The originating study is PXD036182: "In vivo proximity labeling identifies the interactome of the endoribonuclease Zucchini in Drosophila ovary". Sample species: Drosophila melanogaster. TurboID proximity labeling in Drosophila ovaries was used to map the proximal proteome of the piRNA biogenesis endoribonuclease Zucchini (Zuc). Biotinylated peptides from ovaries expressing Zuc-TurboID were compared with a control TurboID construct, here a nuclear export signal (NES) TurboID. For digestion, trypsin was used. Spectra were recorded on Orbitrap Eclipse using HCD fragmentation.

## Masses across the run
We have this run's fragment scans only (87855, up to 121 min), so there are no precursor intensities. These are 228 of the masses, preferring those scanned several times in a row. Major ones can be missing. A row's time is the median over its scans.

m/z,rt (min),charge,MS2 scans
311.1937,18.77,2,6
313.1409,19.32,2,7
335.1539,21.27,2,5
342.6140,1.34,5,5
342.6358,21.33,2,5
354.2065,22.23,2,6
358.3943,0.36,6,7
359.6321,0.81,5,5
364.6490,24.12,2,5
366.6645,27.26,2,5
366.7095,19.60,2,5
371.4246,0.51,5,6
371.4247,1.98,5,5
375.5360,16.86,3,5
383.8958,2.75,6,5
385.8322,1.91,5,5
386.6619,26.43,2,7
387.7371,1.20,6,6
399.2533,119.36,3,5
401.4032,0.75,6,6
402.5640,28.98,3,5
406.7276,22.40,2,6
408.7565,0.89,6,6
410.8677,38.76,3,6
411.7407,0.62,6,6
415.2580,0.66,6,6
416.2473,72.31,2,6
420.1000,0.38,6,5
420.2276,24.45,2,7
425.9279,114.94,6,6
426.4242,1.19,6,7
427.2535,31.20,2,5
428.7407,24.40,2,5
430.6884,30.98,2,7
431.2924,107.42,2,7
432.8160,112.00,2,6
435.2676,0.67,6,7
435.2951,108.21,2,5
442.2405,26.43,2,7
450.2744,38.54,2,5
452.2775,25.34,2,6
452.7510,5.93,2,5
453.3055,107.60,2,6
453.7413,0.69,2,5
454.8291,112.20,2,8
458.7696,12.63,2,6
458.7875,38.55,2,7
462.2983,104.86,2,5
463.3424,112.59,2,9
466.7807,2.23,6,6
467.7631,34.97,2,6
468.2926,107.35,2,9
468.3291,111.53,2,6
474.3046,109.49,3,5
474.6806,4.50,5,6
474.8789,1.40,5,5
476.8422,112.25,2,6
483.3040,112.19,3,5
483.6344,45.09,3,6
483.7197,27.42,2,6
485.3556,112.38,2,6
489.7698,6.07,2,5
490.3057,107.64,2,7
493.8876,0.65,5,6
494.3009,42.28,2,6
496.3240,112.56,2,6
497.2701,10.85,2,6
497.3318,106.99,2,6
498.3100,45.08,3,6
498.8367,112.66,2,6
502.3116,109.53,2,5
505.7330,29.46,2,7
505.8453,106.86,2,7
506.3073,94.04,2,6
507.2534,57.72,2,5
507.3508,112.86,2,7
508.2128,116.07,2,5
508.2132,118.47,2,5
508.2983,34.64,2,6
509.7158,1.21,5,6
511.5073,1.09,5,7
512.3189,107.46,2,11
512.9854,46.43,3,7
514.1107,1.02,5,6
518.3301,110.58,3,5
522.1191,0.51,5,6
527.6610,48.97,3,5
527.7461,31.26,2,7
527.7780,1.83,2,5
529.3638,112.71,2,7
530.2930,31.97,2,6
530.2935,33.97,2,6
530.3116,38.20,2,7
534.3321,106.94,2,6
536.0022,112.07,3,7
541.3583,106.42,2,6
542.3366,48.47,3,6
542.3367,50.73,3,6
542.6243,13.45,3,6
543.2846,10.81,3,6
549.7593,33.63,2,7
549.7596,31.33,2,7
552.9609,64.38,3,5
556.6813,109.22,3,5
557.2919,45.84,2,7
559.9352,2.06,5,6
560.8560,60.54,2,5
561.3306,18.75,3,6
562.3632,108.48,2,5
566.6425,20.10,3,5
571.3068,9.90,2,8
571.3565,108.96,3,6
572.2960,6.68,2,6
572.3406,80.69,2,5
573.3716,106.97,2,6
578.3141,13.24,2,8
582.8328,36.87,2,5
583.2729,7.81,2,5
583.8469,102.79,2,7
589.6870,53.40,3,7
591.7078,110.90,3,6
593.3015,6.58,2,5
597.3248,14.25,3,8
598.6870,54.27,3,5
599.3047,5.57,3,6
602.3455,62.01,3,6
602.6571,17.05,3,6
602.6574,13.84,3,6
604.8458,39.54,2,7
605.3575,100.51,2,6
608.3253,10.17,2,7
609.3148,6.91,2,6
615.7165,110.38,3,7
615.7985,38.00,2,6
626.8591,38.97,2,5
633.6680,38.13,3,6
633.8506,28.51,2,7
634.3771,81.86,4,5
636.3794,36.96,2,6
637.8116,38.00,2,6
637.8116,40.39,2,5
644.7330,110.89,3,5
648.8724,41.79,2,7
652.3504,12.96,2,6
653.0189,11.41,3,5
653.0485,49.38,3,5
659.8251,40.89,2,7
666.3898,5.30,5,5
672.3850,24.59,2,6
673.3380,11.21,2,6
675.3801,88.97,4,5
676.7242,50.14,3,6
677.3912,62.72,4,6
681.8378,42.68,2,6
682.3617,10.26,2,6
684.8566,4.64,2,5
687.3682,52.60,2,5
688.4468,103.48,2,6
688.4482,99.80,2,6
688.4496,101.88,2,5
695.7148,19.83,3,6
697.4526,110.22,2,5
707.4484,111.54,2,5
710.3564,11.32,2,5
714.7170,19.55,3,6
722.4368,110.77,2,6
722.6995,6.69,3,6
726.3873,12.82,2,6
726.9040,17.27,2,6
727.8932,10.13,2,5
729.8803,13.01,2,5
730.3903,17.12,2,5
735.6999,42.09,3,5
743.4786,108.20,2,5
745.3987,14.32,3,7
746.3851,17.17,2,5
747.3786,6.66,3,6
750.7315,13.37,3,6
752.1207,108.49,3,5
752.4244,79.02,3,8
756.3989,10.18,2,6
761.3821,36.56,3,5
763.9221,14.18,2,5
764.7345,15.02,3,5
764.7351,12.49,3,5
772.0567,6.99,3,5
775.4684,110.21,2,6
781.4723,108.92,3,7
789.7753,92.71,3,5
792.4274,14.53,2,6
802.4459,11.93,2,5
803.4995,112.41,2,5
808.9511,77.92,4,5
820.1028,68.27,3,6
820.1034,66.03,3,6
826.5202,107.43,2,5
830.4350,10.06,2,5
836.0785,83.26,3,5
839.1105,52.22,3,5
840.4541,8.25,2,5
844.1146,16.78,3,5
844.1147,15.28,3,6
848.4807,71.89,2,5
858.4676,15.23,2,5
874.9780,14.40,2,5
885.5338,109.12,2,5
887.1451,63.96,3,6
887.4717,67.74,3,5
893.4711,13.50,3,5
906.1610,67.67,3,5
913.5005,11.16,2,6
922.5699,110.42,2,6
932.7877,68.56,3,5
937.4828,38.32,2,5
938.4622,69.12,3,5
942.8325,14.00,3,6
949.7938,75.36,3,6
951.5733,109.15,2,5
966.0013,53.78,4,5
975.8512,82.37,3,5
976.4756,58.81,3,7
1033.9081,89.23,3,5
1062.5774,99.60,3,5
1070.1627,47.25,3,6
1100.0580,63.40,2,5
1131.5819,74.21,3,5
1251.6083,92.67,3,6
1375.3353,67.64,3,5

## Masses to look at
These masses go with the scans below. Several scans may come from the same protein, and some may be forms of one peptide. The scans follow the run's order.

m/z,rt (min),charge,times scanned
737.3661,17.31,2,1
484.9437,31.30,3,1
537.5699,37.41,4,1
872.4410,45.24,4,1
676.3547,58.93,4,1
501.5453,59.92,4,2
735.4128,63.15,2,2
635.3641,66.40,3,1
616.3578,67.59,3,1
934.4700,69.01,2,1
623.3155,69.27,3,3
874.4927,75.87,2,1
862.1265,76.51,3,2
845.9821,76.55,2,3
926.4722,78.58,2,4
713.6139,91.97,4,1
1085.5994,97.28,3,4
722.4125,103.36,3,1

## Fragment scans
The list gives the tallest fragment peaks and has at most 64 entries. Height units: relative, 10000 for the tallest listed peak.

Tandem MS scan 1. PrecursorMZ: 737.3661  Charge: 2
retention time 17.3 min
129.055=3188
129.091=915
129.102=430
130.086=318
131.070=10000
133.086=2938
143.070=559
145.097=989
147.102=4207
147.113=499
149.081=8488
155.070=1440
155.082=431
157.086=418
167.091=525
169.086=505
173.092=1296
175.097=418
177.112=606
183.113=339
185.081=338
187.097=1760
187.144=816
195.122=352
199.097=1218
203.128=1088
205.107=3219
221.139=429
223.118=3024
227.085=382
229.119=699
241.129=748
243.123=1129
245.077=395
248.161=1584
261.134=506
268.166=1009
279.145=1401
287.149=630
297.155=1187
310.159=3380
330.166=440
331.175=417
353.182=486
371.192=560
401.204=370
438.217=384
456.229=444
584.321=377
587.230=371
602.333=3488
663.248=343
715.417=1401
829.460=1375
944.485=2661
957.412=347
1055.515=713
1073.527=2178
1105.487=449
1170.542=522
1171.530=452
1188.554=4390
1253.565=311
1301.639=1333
Top hit: ATLDEDNLK(+226.08)TK [good, 90%]
Protein: Heat shock 70 kDa protein cognate 4 (Hsc70-4, P11147)
Fragment matches: y8 at 1188.554 | y3 at 602.333 | y6 at 944.485 | y7 at 1073.527 | y2 at 248.161 | y4 at 715.417 | y5 at 829.460 | y9 at 1301.639 | b2 at 173.092 | b3-H2O at 268.166 | a2 at 145.097 | y7-H2O at 1055.515 | y8-H2O at 1170.542 | y1 at 147.113 | y8-NH3 at 1171.530 | internal TLD at 330.166 | b2-H2O at 155.082 | y1-H2O at 129.102 | y3-H2O at 584.321 | b4 at 401.204 | y1-NH3 at 130.086

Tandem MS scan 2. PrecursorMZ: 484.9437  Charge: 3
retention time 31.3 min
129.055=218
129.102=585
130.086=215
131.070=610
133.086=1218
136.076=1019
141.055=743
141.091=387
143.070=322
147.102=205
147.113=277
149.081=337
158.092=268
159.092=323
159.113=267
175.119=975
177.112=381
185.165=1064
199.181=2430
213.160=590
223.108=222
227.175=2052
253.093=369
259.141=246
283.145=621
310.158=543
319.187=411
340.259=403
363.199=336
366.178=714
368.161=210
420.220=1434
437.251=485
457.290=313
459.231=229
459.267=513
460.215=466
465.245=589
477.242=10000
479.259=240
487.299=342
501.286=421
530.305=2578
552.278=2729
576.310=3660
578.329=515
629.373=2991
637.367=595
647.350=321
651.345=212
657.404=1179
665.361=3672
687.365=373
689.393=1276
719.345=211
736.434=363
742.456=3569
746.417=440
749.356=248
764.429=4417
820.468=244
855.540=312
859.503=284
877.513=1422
Top hit: SVIHDIVLVGGSTR [firm, 99%]
Protein: Heat shock 70 kDa protein cognate 4 (Hsc70-4, P11147)
Fragment matches: y5 at 477.242 | b7 at 764.429 | b6 at 665.361 | y6 at 576.310 | b5 at 552.278 | y4 at 420.220 | b8 at 877.513 | y7 at 689.393 | internal VI-CO at 185.165 | y1 at 175.119 | internal IHD at 366.178 | a6 at 637.367 | internal VI at 213.160 | internal VIHD at 465.245 | b4 at 437.251 | y5-NH3 at 460.215 | b7-H2O at 746.417 | internal HD at 253.093 | a7 at 736.434 | y3 at 363.199 | b6-H2O at 647.350 | b8-H2O at 859.503 | y1-NH3 at 158.092 | a2 at 159.113 | y2-NH3 at 259.141 | internal IHDI at 479.259 | y5-H2O at 459.231
Probable second peptide in the scan: LLIVAQVGR, charge 2, m/z 484.82; its peaks: b2 at 227.175 | b3 at 340.259 | y4 at 459.267 | y5 at 530.305 | y6 at 629.373 | y7 at 742.456 | y8 at 855.540

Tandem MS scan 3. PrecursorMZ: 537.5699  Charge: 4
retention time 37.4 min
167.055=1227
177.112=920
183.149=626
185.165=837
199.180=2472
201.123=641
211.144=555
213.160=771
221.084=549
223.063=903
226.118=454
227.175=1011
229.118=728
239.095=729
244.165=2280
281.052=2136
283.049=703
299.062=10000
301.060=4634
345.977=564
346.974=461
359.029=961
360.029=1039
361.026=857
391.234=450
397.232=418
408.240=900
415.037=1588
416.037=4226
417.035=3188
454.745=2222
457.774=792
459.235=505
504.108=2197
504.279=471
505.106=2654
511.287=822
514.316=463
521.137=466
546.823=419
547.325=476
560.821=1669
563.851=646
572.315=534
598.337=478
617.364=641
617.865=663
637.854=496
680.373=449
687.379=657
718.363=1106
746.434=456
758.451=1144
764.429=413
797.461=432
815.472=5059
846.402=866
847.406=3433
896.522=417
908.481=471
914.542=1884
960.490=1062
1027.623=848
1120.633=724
Top hit: LDKSVIHDIVLVGGSTRIPK [firm, 99%]
Protein: Heat shock 70 kDa protein cognate 4 (Hsc70-4, P11147)
Fragment matches: y8 at 815.472 | y2 at 244.165 | b8 2+ at 454.745 | y9 at 914.542 | b10 2+ at 560.821 | y7 at 758.451 | y8 2+ at 408.240 | y10 at 1027.623 | b9 2+ at 511.287 | y9 2+ at 457.774 | b2 at 229.118 | b10 at 1120.633 | b11 2+ isotope at 617.865 | y11 2+ at 563.851 | a2 at 201.123 | b11 2+ at 617.364 | b8 at 908.481 | y10 2+ at 514.316 | y14 2+ at 746.434 | y8-H2O at 797.461 | b7 2+ at 397.232

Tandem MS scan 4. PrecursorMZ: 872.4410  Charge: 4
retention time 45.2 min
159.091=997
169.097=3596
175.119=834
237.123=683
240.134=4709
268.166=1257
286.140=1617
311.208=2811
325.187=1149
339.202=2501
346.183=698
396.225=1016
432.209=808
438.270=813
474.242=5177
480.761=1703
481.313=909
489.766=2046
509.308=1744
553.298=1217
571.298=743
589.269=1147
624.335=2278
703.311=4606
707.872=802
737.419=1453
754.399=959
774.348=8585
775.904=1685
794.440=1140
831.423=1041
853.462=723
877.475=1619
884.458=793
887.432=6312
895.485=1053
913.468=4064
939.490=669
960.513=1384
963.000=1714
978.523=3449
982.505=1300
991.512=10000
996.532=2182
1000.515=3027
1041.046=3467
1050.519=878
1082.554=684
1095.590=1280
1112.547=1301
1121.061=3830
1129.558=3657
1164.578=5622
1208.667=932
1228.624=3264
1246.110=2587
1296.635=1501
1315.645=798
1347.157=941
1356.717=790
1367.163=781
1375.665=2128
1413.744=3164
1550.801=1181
Top hit: APAVGIDLGTTYSC(+57.02)VGVFQHGKVEIIANDQGNR [good, 90%]; PAAVGIDLGTTYSC(+57.02)VGVFQHGKVEIIANDQGNR [speculative, 10%]
These differ by one swap of neighbours.
Protein: Heat shock 70 kDa protein cognate 4 (Hsc70-4, P11147)
Fragment matches, taking the likeliest candidate: y18 2+ at 991.512 | y7 at 774.348 | y8 at 887.432 | y21 2+ at 1164.578 | y4 at 474.242 | b3 at 240.134 | y6 at 703.311 | y16 2+ at 913.468 | y20 2+ at 1121.061 | y10 at 1129.558 | b2 at 169.097 | y19 2+ at 1041.046 | b11-H2O at 978.523 | y11 at 1228.624 | y13 at 1413.744 | y9 at 1000.515 | a4 at 311.208 | y22 2+ at 1246.110 | b4 at 339.202 | b7 at 624.335 | b11 at 996.532 | y25 2+ at 1375.665 | b6 at 509.308 | y17 2+ at 963.000 | y14 2+ at 775.904 | b10-H2O at 877.475 | internal GID at 286.140 | y23 2+ at 1296.635 | b8 at 737.419 | y9-H2O at 982.505 | internal PAV at 268.166 | internal PAVGID at 553.298 | y14 at 1550.801 | internal PAVG at 325.187 | y5 at 589.269 | b9 at 794.440 | b10 at 895.485 | y15-NH3 2+ at 831.423 | b5 at 396.225 | y24 2+ at 1347.157 | a6 at 481.313 | y1 at 175.119 | internal PAVGI at 438.270 | y12 at 1356.717 | y25-NH3 2+ at 1367.163 | y3 at 346.183

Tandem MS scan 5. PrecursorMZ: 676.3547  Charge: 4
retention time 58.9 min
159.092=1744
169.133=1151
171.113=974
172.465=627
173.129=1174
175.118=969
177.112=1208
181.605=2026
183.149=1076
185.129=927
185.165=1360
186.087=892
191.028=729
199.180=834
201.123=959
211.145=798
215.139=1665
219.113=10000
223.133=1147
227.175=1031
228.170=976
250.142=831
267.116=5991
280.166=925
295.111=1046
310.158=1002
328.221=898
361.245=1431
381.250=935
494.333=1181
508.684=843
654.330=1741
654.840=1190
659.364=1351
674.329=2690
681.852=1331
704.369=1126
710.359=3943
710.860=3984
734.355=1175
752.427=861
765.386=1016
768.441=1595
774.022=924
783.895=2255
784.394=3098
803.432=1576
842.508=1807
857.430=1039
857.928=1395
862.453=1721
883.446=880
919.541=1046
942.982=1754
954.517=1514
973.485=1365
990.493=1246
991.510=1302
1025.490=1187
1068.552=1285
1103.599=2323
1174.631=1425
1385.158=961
Top hit: YMPTVKVAVFFGGMAIQKDEETLK [firm, 99%]
Protein: ATP-dependent RNA helicase WM6 (Hel25E, Q27268)
Fragment matches: a2 at 267.116 | y13 2+ isotope at 710.860 | y13 2+ at 710.359 | y14 2+ isotope at 784.394 | y9 at 1103.599 | y14 2+ at 783.895 | y7 at 862.453 | y22 3+ at 803.432 | y3 at 361.245 | y10 at 1174.631 | y15 2+ isotope at 857.928 | y8-NH3 at 973.485 | y12 2+ at 681.852 | y6 at 734.355 | y19 3+ at 704.369 | b2 at 295.111 | y15 2+ at 857.430

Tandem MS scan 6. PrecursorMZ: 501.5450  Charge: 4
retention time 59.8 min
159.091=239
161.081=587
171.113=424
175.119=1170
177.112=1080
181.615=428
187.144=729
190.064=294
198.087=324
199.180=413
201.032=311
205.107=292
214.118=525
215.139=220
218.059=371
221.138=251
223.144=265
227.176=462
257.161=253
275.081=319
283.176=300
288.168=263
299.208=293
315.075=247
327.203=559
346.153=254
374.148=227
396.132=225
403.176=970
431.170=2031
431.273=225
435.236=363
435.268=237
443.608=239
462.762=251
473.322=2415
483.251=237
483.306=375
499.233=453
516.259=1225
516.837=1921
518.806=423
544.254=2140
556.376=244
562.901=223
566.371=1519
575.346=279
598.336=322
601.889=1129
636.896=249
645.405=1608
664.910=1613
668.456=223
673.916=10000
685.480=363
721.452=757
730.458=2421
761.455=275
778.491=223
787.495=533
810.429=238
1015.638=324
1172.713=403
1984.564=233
Top hit: GC(+57.02)GGVIIGSAVSFLILKRR [firm, 99%]
Protein: MICOS complex subunit MIC10 (Mic10b, Q8SY69)
Fragment matches: y12 2+ at 673.916 | y13 2+ at 730.458 | y7 2+ at 473.322 | b6 at 544.254 | b5 at 431.170 | y8 2+ at 516.837 | y12-H2O 2+ at 664.910 | y11 2+ at 645.405 | y9 2+ at 566.371 | a6 at 516.259 | y1 at 175.119 | y10 2+ at 601.889 | a5 at 403.176 | y13-H2O 2+ at 721.452 | internal GGVI at 327.203 | internal GGV at 214.118 | internal II at 227.176 | internal IG at 171.113 | internal II-CO at 199.180 | b2 at 218.059 | y5 at 685.480 | y8-NH3 at 1015.638 | b3 at 275.081 | a2 at 190.064 | y11-NH3 2+ at 636.896 | internal C(+57.02)GGV at 374.148 | y5-NH3 at 668.456 | y14-NH3 2+ at 778.491

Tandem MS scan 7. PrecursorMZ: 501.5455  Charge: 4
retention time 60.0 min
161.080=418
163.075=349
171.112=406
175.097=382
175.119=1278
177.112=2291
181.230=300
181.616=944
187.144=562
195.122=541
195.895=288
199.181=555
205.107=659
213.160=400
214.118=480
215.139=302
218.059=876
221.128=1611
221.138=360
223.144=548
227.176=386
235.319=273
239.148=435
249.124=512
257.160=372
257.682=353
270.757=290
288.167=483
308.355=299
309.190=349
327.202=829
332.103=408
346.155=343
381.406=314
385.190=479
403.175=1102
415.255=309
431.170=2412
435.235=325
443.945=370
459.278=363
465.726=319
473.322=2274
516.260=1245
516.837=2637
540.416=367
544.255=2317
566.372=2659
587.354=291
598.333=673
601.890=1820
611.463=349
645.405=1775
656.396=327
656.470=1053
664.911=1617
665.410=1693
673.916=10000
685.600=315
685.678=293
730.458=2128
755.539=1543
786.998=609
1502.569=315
Same precursor as scan 6 and at about the same time. Recurring here: scan 6's y1, y7 2+, y8 2+, y9 2+, y10 2+, y11 2+, y12 2+ and y13 2+.
Top hit: GC(+57.02)GGVIIGSAVSFLILKRR [firm, 99%]
Protein: MICOS complex subunit MIC10 (Mic10b, Q8SY69)
Fragment matches: y12 2+ at 673.916 | y9 2+ at 566.372 | y8 2+ at 516.837 | b5 at 431.170 | b6 at 544.255 | y7 2+ at 473.322 | y13 2+ at 730.458 | y10 2+ at 601.890 | y11 2+ at 645.405 | y12-H2O 2+ isotope at 665.410 | y12-H2O 2+ at 664.911 | y1 at 175.119 | a6 at 516.260 | a5 at 403.175 | b2 at 218.059 | internal GGVI at 327.202 | y14 2+ at 786.998 | internal II-CO at 199.181 | internal GGV at 214.118 | b4 at 332.103 | internal IG at 171.112 | internal VI at 213.160 | internal II at 227.176

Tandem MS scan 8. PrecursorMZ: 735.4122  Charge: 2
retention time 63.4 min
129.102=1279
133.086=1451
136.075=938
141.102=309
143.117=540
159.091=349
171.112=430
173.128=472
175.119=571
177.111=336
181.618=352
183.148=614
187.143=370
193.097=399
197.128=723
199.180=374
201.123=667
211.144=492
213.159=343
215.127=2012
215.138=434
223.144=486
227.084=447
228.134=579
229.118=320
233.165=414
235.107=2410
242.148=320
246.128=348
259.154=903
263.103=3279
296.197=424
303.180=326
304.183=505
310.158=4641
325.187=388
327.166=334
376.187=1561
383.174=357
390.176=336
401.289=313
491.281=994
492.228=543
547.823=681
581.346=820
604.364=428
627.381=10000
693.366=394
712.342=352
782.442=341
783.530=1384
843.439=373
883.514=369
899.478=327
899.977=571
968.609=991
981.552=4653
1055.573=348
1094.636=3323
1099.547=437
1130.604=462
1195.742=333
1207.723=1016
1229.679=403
Top hit: DFLLK(+226.08)PEILR [good, 90%]
Protein: ATP-dependent RNA helicase WM6 (Hel25E, Q27268)
Fragment matches: y5 at 627.381 | y6 at 981.552 | y7 at 1094.636 | b2 at 263.103 | a2 at 235.107 | b3 at 376.187 | y8 at 1207.723 | y6 2+ at 491.281 | internal LLK(+226.08) at 581.346 | y7 2+ at 547.823 | y1 at 175.119 | y8 2+ at 604.364 | b5 at 843.439 | y3 at 401.289

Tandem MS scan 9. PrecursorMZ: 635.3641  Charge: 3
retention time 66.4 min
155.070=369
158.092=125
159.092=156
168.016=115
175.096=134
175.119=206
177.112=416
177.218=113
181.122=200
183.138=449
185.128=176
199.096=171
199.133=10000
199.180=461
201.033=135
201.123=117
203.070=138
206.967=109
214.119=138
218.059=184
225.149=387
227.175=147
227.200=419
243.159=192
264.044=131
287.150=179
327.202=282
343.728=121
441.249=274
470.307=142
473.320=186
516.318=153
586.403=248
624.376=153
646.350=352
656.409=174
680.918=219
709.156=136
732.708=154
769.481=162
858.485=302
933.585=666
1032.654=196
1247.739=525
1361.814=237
Top hit: GC(+57.02)GGVIIGSAVSFLILK(+57.02)R [tentative, 40%]; something unlisted [tentative, 60%]
Protein: MICOS complex subunit MIC10 (Mic10b, Q8SY69), if the peptide is right
Fragment matches: y7 at 933.585 | y11 at 1247.739 | y4 at 586.403 | y12 2+ at 680.918 | y1 at 175.119 | y8 at 1032.654 | y3 at 473.320 | b2 at 218.059 | y11 2+ at 624.376 | y1-NH3 at 158.092

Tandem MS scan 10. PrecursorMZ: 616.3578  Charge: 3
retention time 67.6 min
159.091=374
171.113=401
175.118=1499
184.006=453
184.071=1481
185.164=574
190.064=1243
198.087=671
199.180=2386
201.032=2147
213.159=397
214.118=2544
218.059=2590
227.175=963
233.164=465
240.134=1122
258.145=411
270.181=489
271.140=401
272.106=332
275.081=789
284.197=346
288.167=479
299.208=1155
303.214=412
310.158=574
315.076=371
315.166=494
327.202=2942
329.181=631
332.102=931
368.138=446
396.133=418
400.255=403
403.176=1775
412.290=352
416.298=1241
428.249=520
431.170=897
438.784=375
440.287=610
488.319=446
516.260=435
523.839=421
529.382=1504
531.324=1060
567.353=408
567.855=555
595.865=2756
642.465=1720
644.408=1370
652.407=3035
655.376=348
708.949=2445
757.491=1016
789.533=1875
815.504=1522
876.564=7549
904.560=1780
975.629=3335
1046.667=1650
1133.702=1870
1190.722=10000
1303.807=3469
Relative to scan 6, the neutral mass is about 156.10 Da lighter. Recurring here: scan 6's b2, b3, b5 and y1. Shifted by that mass, divided by the ion's charge: scan 6's y5 to 529.382 (y4 here), y8 2+ to 438.784 (y7 2+ here), y9 2+ to 488.319 (y8 2+ here), y10 2+ to 523.839 (y9 2+ here), y11 2+ to 567.353 (y10 2+ here).
Top hit: GC(+57.02)GGVIIGSAVSFLILKR [firm, 99%]
Protein: MICOS complex subunit MIC10 (Mic10b, Q8SY69)
Fragment matches: y11 at 1190.722 | y7 at 876.564 | y12 at 1303.807 | y8 at 975.629 | y12 2+ at 652.407 | internal GGVI at 327.202 | y11 2+ at 595.865 | b2 at 218.059 | internal GGV at 214.118 | y13 2+ at 708.949 | internal II-CO at 199.180 | y6 at 789.533 | y10 at 1133.702 | a5 at 403.176 | y5 at 642.465 | y9 at 1046.667 | y16 2+ at 815.504 | y4 at 529.382 | y1 at 175.118 | a2 at 190.064 | y3 at 416.298 | internal IGS-H2O at 240.134 | internal II at 227.175 | b4 at 332.102 | b5 at 431.170 | b3 at 275.081 | internal IGSA at 329.181 | internal VI-CO at 185.164 | y10 2+ isotope at 567.855 | internal GSAV at 315.166 | internal GVI at 270.181 | y8 2+ at 488.319 | y9 2+ at 523.839 | y2 at 303.214 | internal IGS at 258.145 | y10 2+ at 567.353 | internal IG at 171.113 | internal VI at 213.159 | y7 2+ at 438.784 | internal IIG at 284.197

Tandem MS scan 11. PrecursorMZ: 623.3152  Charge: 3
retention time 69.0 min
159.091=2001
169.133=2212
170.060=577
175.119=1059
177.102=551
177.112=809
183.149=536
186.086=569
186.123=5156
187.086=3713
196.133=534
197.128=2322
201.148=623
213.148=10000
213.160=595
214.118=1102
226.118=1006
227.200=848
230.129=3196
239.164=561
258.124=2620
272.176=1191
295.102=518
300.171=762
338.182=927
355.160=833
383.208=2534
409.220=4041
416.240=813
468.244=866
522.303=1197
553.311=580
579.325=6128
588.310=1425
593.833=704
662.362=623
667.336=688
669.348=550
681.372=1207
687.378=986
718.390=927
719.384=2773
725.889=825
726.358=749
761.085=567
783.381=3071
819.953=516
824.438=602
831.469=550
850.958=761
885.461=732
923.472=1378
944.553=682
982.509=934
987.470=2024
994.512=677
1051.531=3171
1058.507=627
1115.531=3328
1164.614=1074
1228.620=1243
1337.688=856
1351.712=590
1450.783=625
Top hit: AWPVWLGAGFGM(+15.99)GIAYR [firm, 99%]
Protein: MICOS complex subunit MIC10 (Mic10b, Q8SY69)
Fragment matches: y5 at 579.325 | y3 at 409.220 | y11 at 1115.531 | a2 at 230.129 | y11-CH4SO at 1051.531 | y7 at 783.381 | y7-CH4SO at 719.384 | b2 at 258.124 | internal WPV at 383.208 | y9 at 987.470 | imm. W at 159.091 | y9-CH4SO at 923.472 | y12 at 1228.620 | y4 at 522.303 | y12-CH4SO at 1164.614 | y1 at 175.119 | y2 at 338.182 | y6 at 726.358 | y10-CH4SO at 994.512 | y10 at 1058.507 | y6-CH4SO at 662.362 | internal PVWLG at 553.311 | internal GAG at 186.086

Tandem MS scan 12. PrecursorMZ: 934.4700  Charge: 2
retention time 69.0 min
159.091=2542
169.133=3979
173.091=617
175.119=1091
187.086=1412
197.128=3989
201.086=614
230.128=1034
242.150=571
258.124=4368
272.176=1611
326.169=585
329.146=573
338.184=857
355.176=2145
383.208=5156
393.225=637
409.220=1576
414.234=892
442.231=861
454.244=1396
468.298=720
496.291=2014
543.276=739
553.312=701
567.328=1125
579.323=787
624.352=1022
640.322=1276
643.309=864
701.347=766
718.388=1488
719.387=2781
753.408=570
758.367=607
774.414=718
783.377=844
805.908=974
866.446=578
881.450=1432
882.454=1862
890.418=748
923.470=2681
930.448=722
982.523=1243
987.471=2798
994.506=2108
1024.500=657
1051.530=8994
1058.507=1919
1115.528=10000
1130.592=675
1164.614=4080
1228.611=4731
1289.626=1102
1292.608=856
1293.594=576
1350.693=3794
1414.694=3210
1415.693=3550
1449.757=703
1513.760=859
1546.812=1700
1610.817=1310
The same neutral mass as scan 11, at another charge and at about the same time. The peaks in common include that scan's y2, y3, y5, y7, y9, y10, y11 and y12.
Top hit: AWPVWLGAGFGM(+15.99)GIAYR [firm, 99%]
Protein: MICOS complex subunit MIC10 (Mic10b, Q8SY69)
Fragment matches: y11 at 1115.528 | y11-CH4SO at 1051.530 | internal WPV at 383.208 | y12 at 1228.611 | b2 at 258.124 | y12-CH4SO at 1164.614 | internal PV at 197.128 | internal PV-CO at 169.133 | y13-CH4SO at 1350.693 | y13 isotope at 1415.693 | y13 at 1414.694 | y9 at 987.471 | y7-CH4SO at 719.387 | y9-CH4SO at 923.470 | imm. W at 159.091 | b3 at 355.176 | y10-CH4SO at 994.506 | internal PVWL at 496.291 | y10 at 1058.507 | y15-CH4SO at 1546.812 | y3 at 409.220 | b4 at 454.244 | y15 at 1610.817 | b5 at 640.322 | y1 at 175.119 | a2 at 230.128 | internal PVWLGA at 624.352 | y15 2+ at 805.908 | y14 at 1513.760 | y2 at 338.184 | y7 at 783.377 | y5 at 579.323 | y8 at 930.448 | y14-CH4SO at 1449.757 | internal PVWLG at 553.312 | y8-CH4SO at 866.446 | internal LGA at 242.150 | b6 at 753.408

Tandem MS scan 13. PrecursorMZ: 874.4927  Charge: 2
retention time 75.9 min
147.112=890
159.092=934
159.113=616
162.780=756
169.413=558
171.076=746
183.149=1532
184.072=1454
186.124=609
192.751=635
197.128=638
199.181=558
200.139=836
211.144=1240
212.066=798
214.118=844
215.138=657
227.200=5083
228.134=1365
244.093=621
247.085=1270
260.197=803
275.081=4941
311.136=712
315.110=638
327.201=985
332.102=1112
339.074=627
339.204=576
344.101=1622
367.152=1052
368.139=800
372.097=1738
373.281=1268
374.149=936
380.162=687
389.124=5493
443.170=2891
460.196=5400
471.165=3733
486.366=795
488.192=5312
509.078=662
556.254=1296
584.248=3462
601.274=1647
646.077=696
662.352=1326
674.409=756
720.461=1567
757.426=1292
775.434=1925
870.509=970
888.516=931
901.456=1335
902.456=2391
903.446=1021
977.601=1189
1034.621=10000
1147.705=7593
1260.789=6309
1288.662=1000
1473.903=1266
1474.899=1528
Top hit: (+57.02)-GC(+57.02)GGVIIGSAVSFLILK [fair, 80%]; something unlisted [speculative, 20%]
Protein: MICOS complex subunit MIC10 (Mic10b, Q8SY69), if the peptide is right
Fragment matches: y10 at 1034.621 | y11 at 1147.705 | y12 at 1260.789 | b4 at 389.124 | a5 at 460.196 | b5 at 488.192 | b2 at 275.081 | b6 at 601.274 | y6 at 720.461 | y15 isotope at 1474.899 | a2 at 247.085 | y3 at 373.281 | y15 at 1473.903 | y9 at 977.601 | b3 at 332.102 | internal GGVI at 327.201 | internal C(+57.02)GGV at 374.149 | y1 at 147.112 | internal GGV at 214.118 | y2 at 260.197 | y4 at 486.366

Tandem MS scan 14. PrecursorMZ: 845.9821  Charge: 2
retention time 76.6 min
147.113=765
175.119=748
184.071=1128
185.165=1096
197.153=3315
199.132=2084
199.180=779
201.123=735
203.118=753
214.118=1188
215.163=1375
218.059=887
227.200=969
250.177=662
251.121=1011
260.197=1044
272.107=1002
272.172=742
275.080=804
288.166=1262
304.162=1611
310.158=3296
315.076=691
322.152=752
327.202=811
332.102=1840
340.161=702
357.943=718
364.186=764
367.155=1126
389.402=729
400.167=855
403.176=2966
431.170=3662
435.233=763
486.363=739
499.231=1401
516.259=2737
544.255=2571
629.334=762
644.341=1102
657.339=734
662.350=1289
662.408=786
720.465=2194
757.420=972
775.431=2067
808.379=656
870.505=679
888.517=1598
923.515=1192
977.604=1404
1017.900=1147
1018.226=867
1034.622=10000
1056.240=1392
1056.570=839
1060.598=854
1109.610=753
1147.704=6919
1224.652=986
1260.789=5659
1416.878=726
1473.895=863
Against scan 10, this peptide measures about 156.10 Da lighter. Shared peaks include that scan's b2, b3, b4 and b5. Moved by the same mass: that scan's y2 to 147.113 (y1 here), y3 to 260.197 (y2 here), y5 to 486.363 (y4 here), y7 to 720.465 (y6 here), y10 to 977.604 (y9 here).
Top hit: GC(+57.02)GGVIIGSAVSFLILK [firm, 99%]
Protein: MICOS complex subunit MIC10 (Mic10b, Q8SY69)
Fragment matches: y10 at 1034.622 | y11 at 1147.704 | y12 at 1260.789 | b5 at 431.170 | a5 at 403.176 | a6 at 516.259 | b6 at 544.255 | y6 at 720.465 | b4 at 332.102 | y9 at 977.604 | internal GGV at 214.118 | y2 at 260.197 | b2 at 218.059 | y15 at 1473.895 | internal GGVI at 327.202 | b3 at 275.080 | y1 at 147.113 | y4 at 486.363 | b7 at 657.339 | y14 at 1416.878

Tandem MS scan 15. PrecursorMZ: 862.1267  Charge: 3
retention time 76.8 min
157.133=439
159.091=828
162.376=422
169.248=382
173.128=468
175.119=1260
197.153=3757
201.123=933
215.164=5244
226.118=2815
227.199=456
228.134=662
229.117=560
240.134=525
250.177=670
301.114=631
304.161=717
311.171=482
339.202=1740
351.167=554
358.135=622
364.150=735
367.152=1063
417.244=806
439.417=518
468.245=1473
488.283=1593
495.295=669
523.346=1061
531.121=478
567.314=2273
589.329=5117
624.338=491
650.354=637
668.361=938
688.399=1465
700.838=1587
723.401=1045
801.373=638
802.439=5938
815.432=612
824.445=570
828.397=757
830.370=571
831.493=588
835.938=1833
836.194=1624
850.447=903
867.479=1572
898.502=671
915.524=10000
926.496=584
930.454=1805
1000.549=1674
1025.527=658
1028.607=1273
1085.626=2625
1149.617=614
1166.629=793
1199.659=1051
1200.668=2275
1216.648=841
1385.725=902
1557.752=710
Top hit: GVPQIEVTFDIDANGILNVTALER [firm, 99%]
Protein: Heat shock 70 kDa protein cognate 4 (Hsc70-4, P11147)
Fragment matches: y8 at 915.524 | y7 at 802.439 | y5 at 589.329 | internal PQ at 226.118 | y10 at 1085.626 | internal PQIEV at 567.314 | internal PQI at 339.202 | y4 at 488.283 | internal PQIE at 468.245 | y6 at 688.399 | y9 at 1028.607 | y1 at 175.119 | y11 at 1199.659 | b7 at 723.401 | internal PQIEVT at 668.361 | internal VT at 201.123 | y13 at 1385.725 | y3 at 417.244 | internal TFD at 364.150 | y2 at 304.161 | y8-NH3 at 898.502 | b5 at 495.295 | internal LN at 228.134 | internal DAN at 301.114 | internal DANG at 358.135 | b8 at 824.445 | internal EV at 229.117 | b6 at 624.338 | internal VT-CO at 173.128

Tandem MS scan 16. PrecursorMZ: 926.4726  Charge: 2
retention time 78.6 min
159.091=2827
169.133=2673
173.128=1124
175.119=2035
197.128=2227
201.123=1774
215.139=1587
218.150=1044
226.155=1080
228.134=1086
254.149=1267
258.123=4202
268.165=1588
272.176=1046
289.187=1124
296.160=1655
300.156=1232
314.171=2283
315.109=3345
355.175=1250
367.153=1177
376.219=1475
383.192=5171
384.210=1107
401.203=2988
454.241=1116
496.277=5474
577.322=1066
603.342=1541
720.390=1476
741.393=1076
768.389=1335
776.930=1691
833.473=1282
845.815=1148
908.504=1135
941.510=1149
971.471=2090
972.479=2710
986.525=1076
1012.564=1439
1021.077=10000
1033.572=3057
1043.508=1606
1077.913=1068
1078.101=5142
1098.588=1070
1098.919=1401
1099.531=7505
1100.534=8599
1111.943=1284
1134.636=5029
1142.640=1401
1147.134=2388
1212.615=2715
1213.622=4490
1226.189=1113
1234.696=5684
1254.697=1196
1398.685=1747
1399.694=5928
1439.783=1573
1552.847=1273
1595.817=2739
Against scan 11, this peptide measures about 15.99 Da lighter. The peaks in common include that scan's b2 and y1. Shifted by that mass: scan 11's y9 to 971.471, y11 to 1099.531, y12 to 1212.615.
Top hit: AWPVWLGAGFGMGIAYR [good, 90%]
Protein: MICOS complex subunit MIC10 (Mic10b, Q8SY69)
Fragment matches: y11 isotope at 1100.534 | y11 at 1099.531 | b2 at 258.123 | imm. W at 159.091 | y12 at 1212.615 | y9 at 971.471 | y1 at 175.119 | y13 at 1398.685 | b3 at 355.175 | b4 at 454.241

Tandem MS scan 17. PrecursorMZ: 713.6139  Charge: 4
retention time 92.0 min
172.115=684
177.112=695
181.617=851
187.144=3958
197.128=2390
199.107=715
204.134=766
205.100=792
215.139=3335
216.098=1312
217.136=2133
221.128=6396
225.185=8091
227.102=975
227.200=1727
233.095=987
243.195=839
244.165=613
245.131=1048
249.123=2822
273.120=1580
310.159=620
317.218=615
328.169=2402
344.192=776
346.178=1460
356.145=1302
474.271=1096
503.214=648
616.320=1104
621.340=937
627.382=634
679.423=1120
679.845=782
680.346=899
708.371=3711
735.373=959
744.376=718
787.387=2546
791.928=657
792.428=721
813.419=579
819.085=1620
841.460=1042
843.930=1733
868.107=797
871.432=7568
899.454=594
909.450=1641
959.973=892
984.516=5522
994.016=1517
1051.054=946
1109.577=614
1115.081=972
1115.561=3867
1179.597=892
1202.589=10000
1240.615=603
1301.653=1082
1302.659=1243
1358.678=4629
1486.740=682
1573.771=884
Top hit: TFFPEEISSMVLTKMKETAEAYLGK via the M+1 peak [firm, 99%]
Protein: Heat shock 70 kDa protein cognate 4 (Hsc70-4, P11147)
Fragment matches: b15 2+ at 871.432 | a2 at 221.128 | b2 at 249.123 | y22 3+ at 819.085 | y18 2+ at 994.016 | internal PEE at 356.145 | internal LTKM at 474.271 | y23 2+ at 1301.653 | y15 2+ at 841.460 | y20 2+ at 1115.081 | y13 2+ at 735.373 | y21 2+ at 1179.597 | y23 3+ at 868.107 | y2 at 204.134 | y14 2+ isotope at 792.428 | y14 2+ at 791.928 | internal FPEE at 503.214 | y3 at 317.218 | y10 at 1109.577 | y11 at 1240.615

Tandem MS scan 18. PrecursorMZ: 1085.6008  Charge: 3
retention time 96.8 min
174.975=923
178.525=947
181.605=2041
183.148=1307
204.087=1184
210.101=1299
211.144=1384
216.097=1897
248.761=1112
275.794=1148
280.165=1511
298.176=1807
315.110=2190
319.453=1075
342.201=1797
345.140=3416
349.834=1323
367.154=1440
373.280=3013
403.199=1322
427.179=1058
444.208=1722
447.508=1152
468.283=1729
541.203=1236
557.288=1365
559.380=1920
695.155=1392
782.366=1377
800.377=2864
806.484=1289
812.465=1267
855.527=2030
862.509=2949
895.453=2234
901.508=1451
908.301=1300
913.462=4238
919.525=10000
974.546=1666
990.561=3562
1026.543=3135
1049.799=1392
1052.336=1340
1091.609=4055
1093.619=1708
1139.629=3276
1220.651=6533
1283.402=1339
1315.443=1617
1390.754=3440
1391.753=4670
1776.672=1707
Top hit: SQEVQDLLLLDVTPLSLGIETAGGVM(+15.99)SVLIK [firm, 99%]
Protein: Heat shock 70 kDa protein cognate 4 (Hsc70-4, P11147)
Fragment matches: y9 at 919.525 | y12 at 1220.651 | y14 isotope at 1391.753 | b8 at 913.462 | y11 at 1091.609 | y10 at 990.561 | y14 at 1390.754 | b3 at 345.140 | b10 at 1139.629 | b9 at 1026.543 | y3 at 373.280 | y8 at 862.509 | b7 at 800.377 | b8-H2O at 895.453 | y9-CH4SO at 855.527 | y5 at 559.380 | b2 at 216.097 | internal VTP at 298.176 | internal DLL at 342.201 | internal PLSLG at 468.283 | b4 at 444.208 | internal VTP-H2O at 280.165 | y9-H2O at 901.508 | internal PL at 211.144 | b7-H2O at 782.366 | internal PL-CO at 183.148 | b4-NH3 at 427.179

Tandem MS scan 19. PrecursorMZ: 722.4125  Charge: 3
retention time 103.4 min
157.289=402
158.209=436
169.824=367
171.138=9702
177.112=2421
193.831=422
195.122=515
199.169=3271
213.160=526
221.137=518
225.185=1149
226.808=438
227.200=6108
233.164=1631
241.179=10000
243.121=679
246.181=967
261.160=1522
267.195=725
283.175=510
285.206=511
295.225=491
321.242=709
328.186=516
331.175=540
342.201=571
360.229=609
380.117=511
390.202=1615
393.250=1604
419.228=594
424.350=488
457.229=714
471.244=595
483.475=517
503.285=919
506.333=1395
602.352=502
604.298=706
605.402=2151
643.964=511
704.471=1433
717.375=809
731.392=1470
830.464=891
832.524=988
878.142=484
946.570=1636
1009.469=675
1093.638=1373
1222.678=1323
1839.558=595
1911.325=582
Top hit: LFELLDVLEFNQVVIFVK [firm, 99%]
Protein: ATP-dependent RNA helicase WM6 (Hel25E, Q27268)
Fragment matches: y5 at 605.402 | y8 at 946.570 | a2 at 233.164 | b3 at 390.202 | y3 at 393.250 | b2 at 261.160 | b6 at 731.392 | y6 at 704.471 | y4 at 506.333 | y9 at 1093.638 | y10 at 1222.678 | y7 at 832.524 | y2 at 246.181 | b4 at 503.285 | b7 at 830.464 | internal DVLE at 457.229 | internal VIF at 360.229 | internal ELLD at 471.244 | internal LLD at 342.201 | internal LDV at 328.186

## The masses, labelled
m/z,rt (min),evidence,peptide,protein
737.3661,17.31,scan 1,ATLDEDNLK(+226.08)TK,Hsc70-4
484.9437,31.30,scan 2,SVIHDIVLVGGSTR,Hsc70-4
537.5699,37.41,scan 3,LDKSVIHDIVLVGGSTRIPK,Hsc70-4
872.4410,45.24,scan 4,APAVGIDLGTTYSC(+57.02)VGVFQHGKVEIIANDQGNR,Hsc70-4
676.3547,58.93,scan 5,YMPTVKVAVFFGGMAIQKDEETLK,Hel25E
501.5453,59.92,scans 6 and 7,GC(+57.02)GGVIIGSAVSFLILKRR,Mic10b
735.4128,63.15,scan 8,DFLLK(+226.08)PEILR,Hel25E
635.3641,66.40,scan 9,GC(+57.02)GGVIIGSAVSFLILK(+57.02)R (only a guess),"Mic10b, if the peptide is right"
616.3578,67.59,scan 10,GC(+57.02)GGVIIGSAVSFLILKR,Mic10b
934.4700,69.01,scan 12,AWPVWLGAGFGM(+15.99)GIAYR,Mic10b
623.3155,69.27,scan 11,AWPVWLGAGFGM(+15.99)GIAYR,Mic10b
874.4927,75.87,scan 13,(+57.02)-GC(+57.02)GGVIIGSAVSFLILK (uncertain),"Mic10b, if the peptide is right"
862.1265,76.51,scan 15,GVPQIEVTFDIDANGILNVTALER,Hsc70-4
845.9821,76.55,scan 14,GC(+57.02)GGVIIGSAVSFLILK,Mic10b
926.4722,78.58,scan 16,AWPVWLGAGFGMGIAYR,Mic10b
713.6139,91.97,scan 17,TFFPEEISSMVLTKMKETAEAYLGK via the M+1 peak,Hsc70-4
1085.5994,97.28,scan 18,SQEVQDLLLLDVTPLSLGIETAGGVM(+15.99)SVLIK,Hsc70-4
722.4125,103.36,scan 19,LFELLDVLEFNQVVIFVK,Hel25E

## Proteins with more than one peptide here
- Scans 1, 2, 3, 4, 15, 17 and 18: 7 peptides of Heat shock 70 kDa protein cognate 4 (Hsc70-4, P11147). These scans cover residues 4-36, 113-137, 326-345, 385-415, 470-493 and 551-561 of its 651 residues.
- Scans 5, 8 and 19: 3 peptides of ATP-dependent RNA helicase WM6 (Hel25E, Q27268). These scans cover residues 45-54, 136-159 and 275-292 of its 424 residues.
- Scans 6, 7, 10, 11, 12, 14 and 16: 4 peptides of MICOS complex subunit MIC10 (Mic10b, Q8SY69). These scans cover residues 27-62 of its 72 residues. Scans 9 and 13 may belong here too.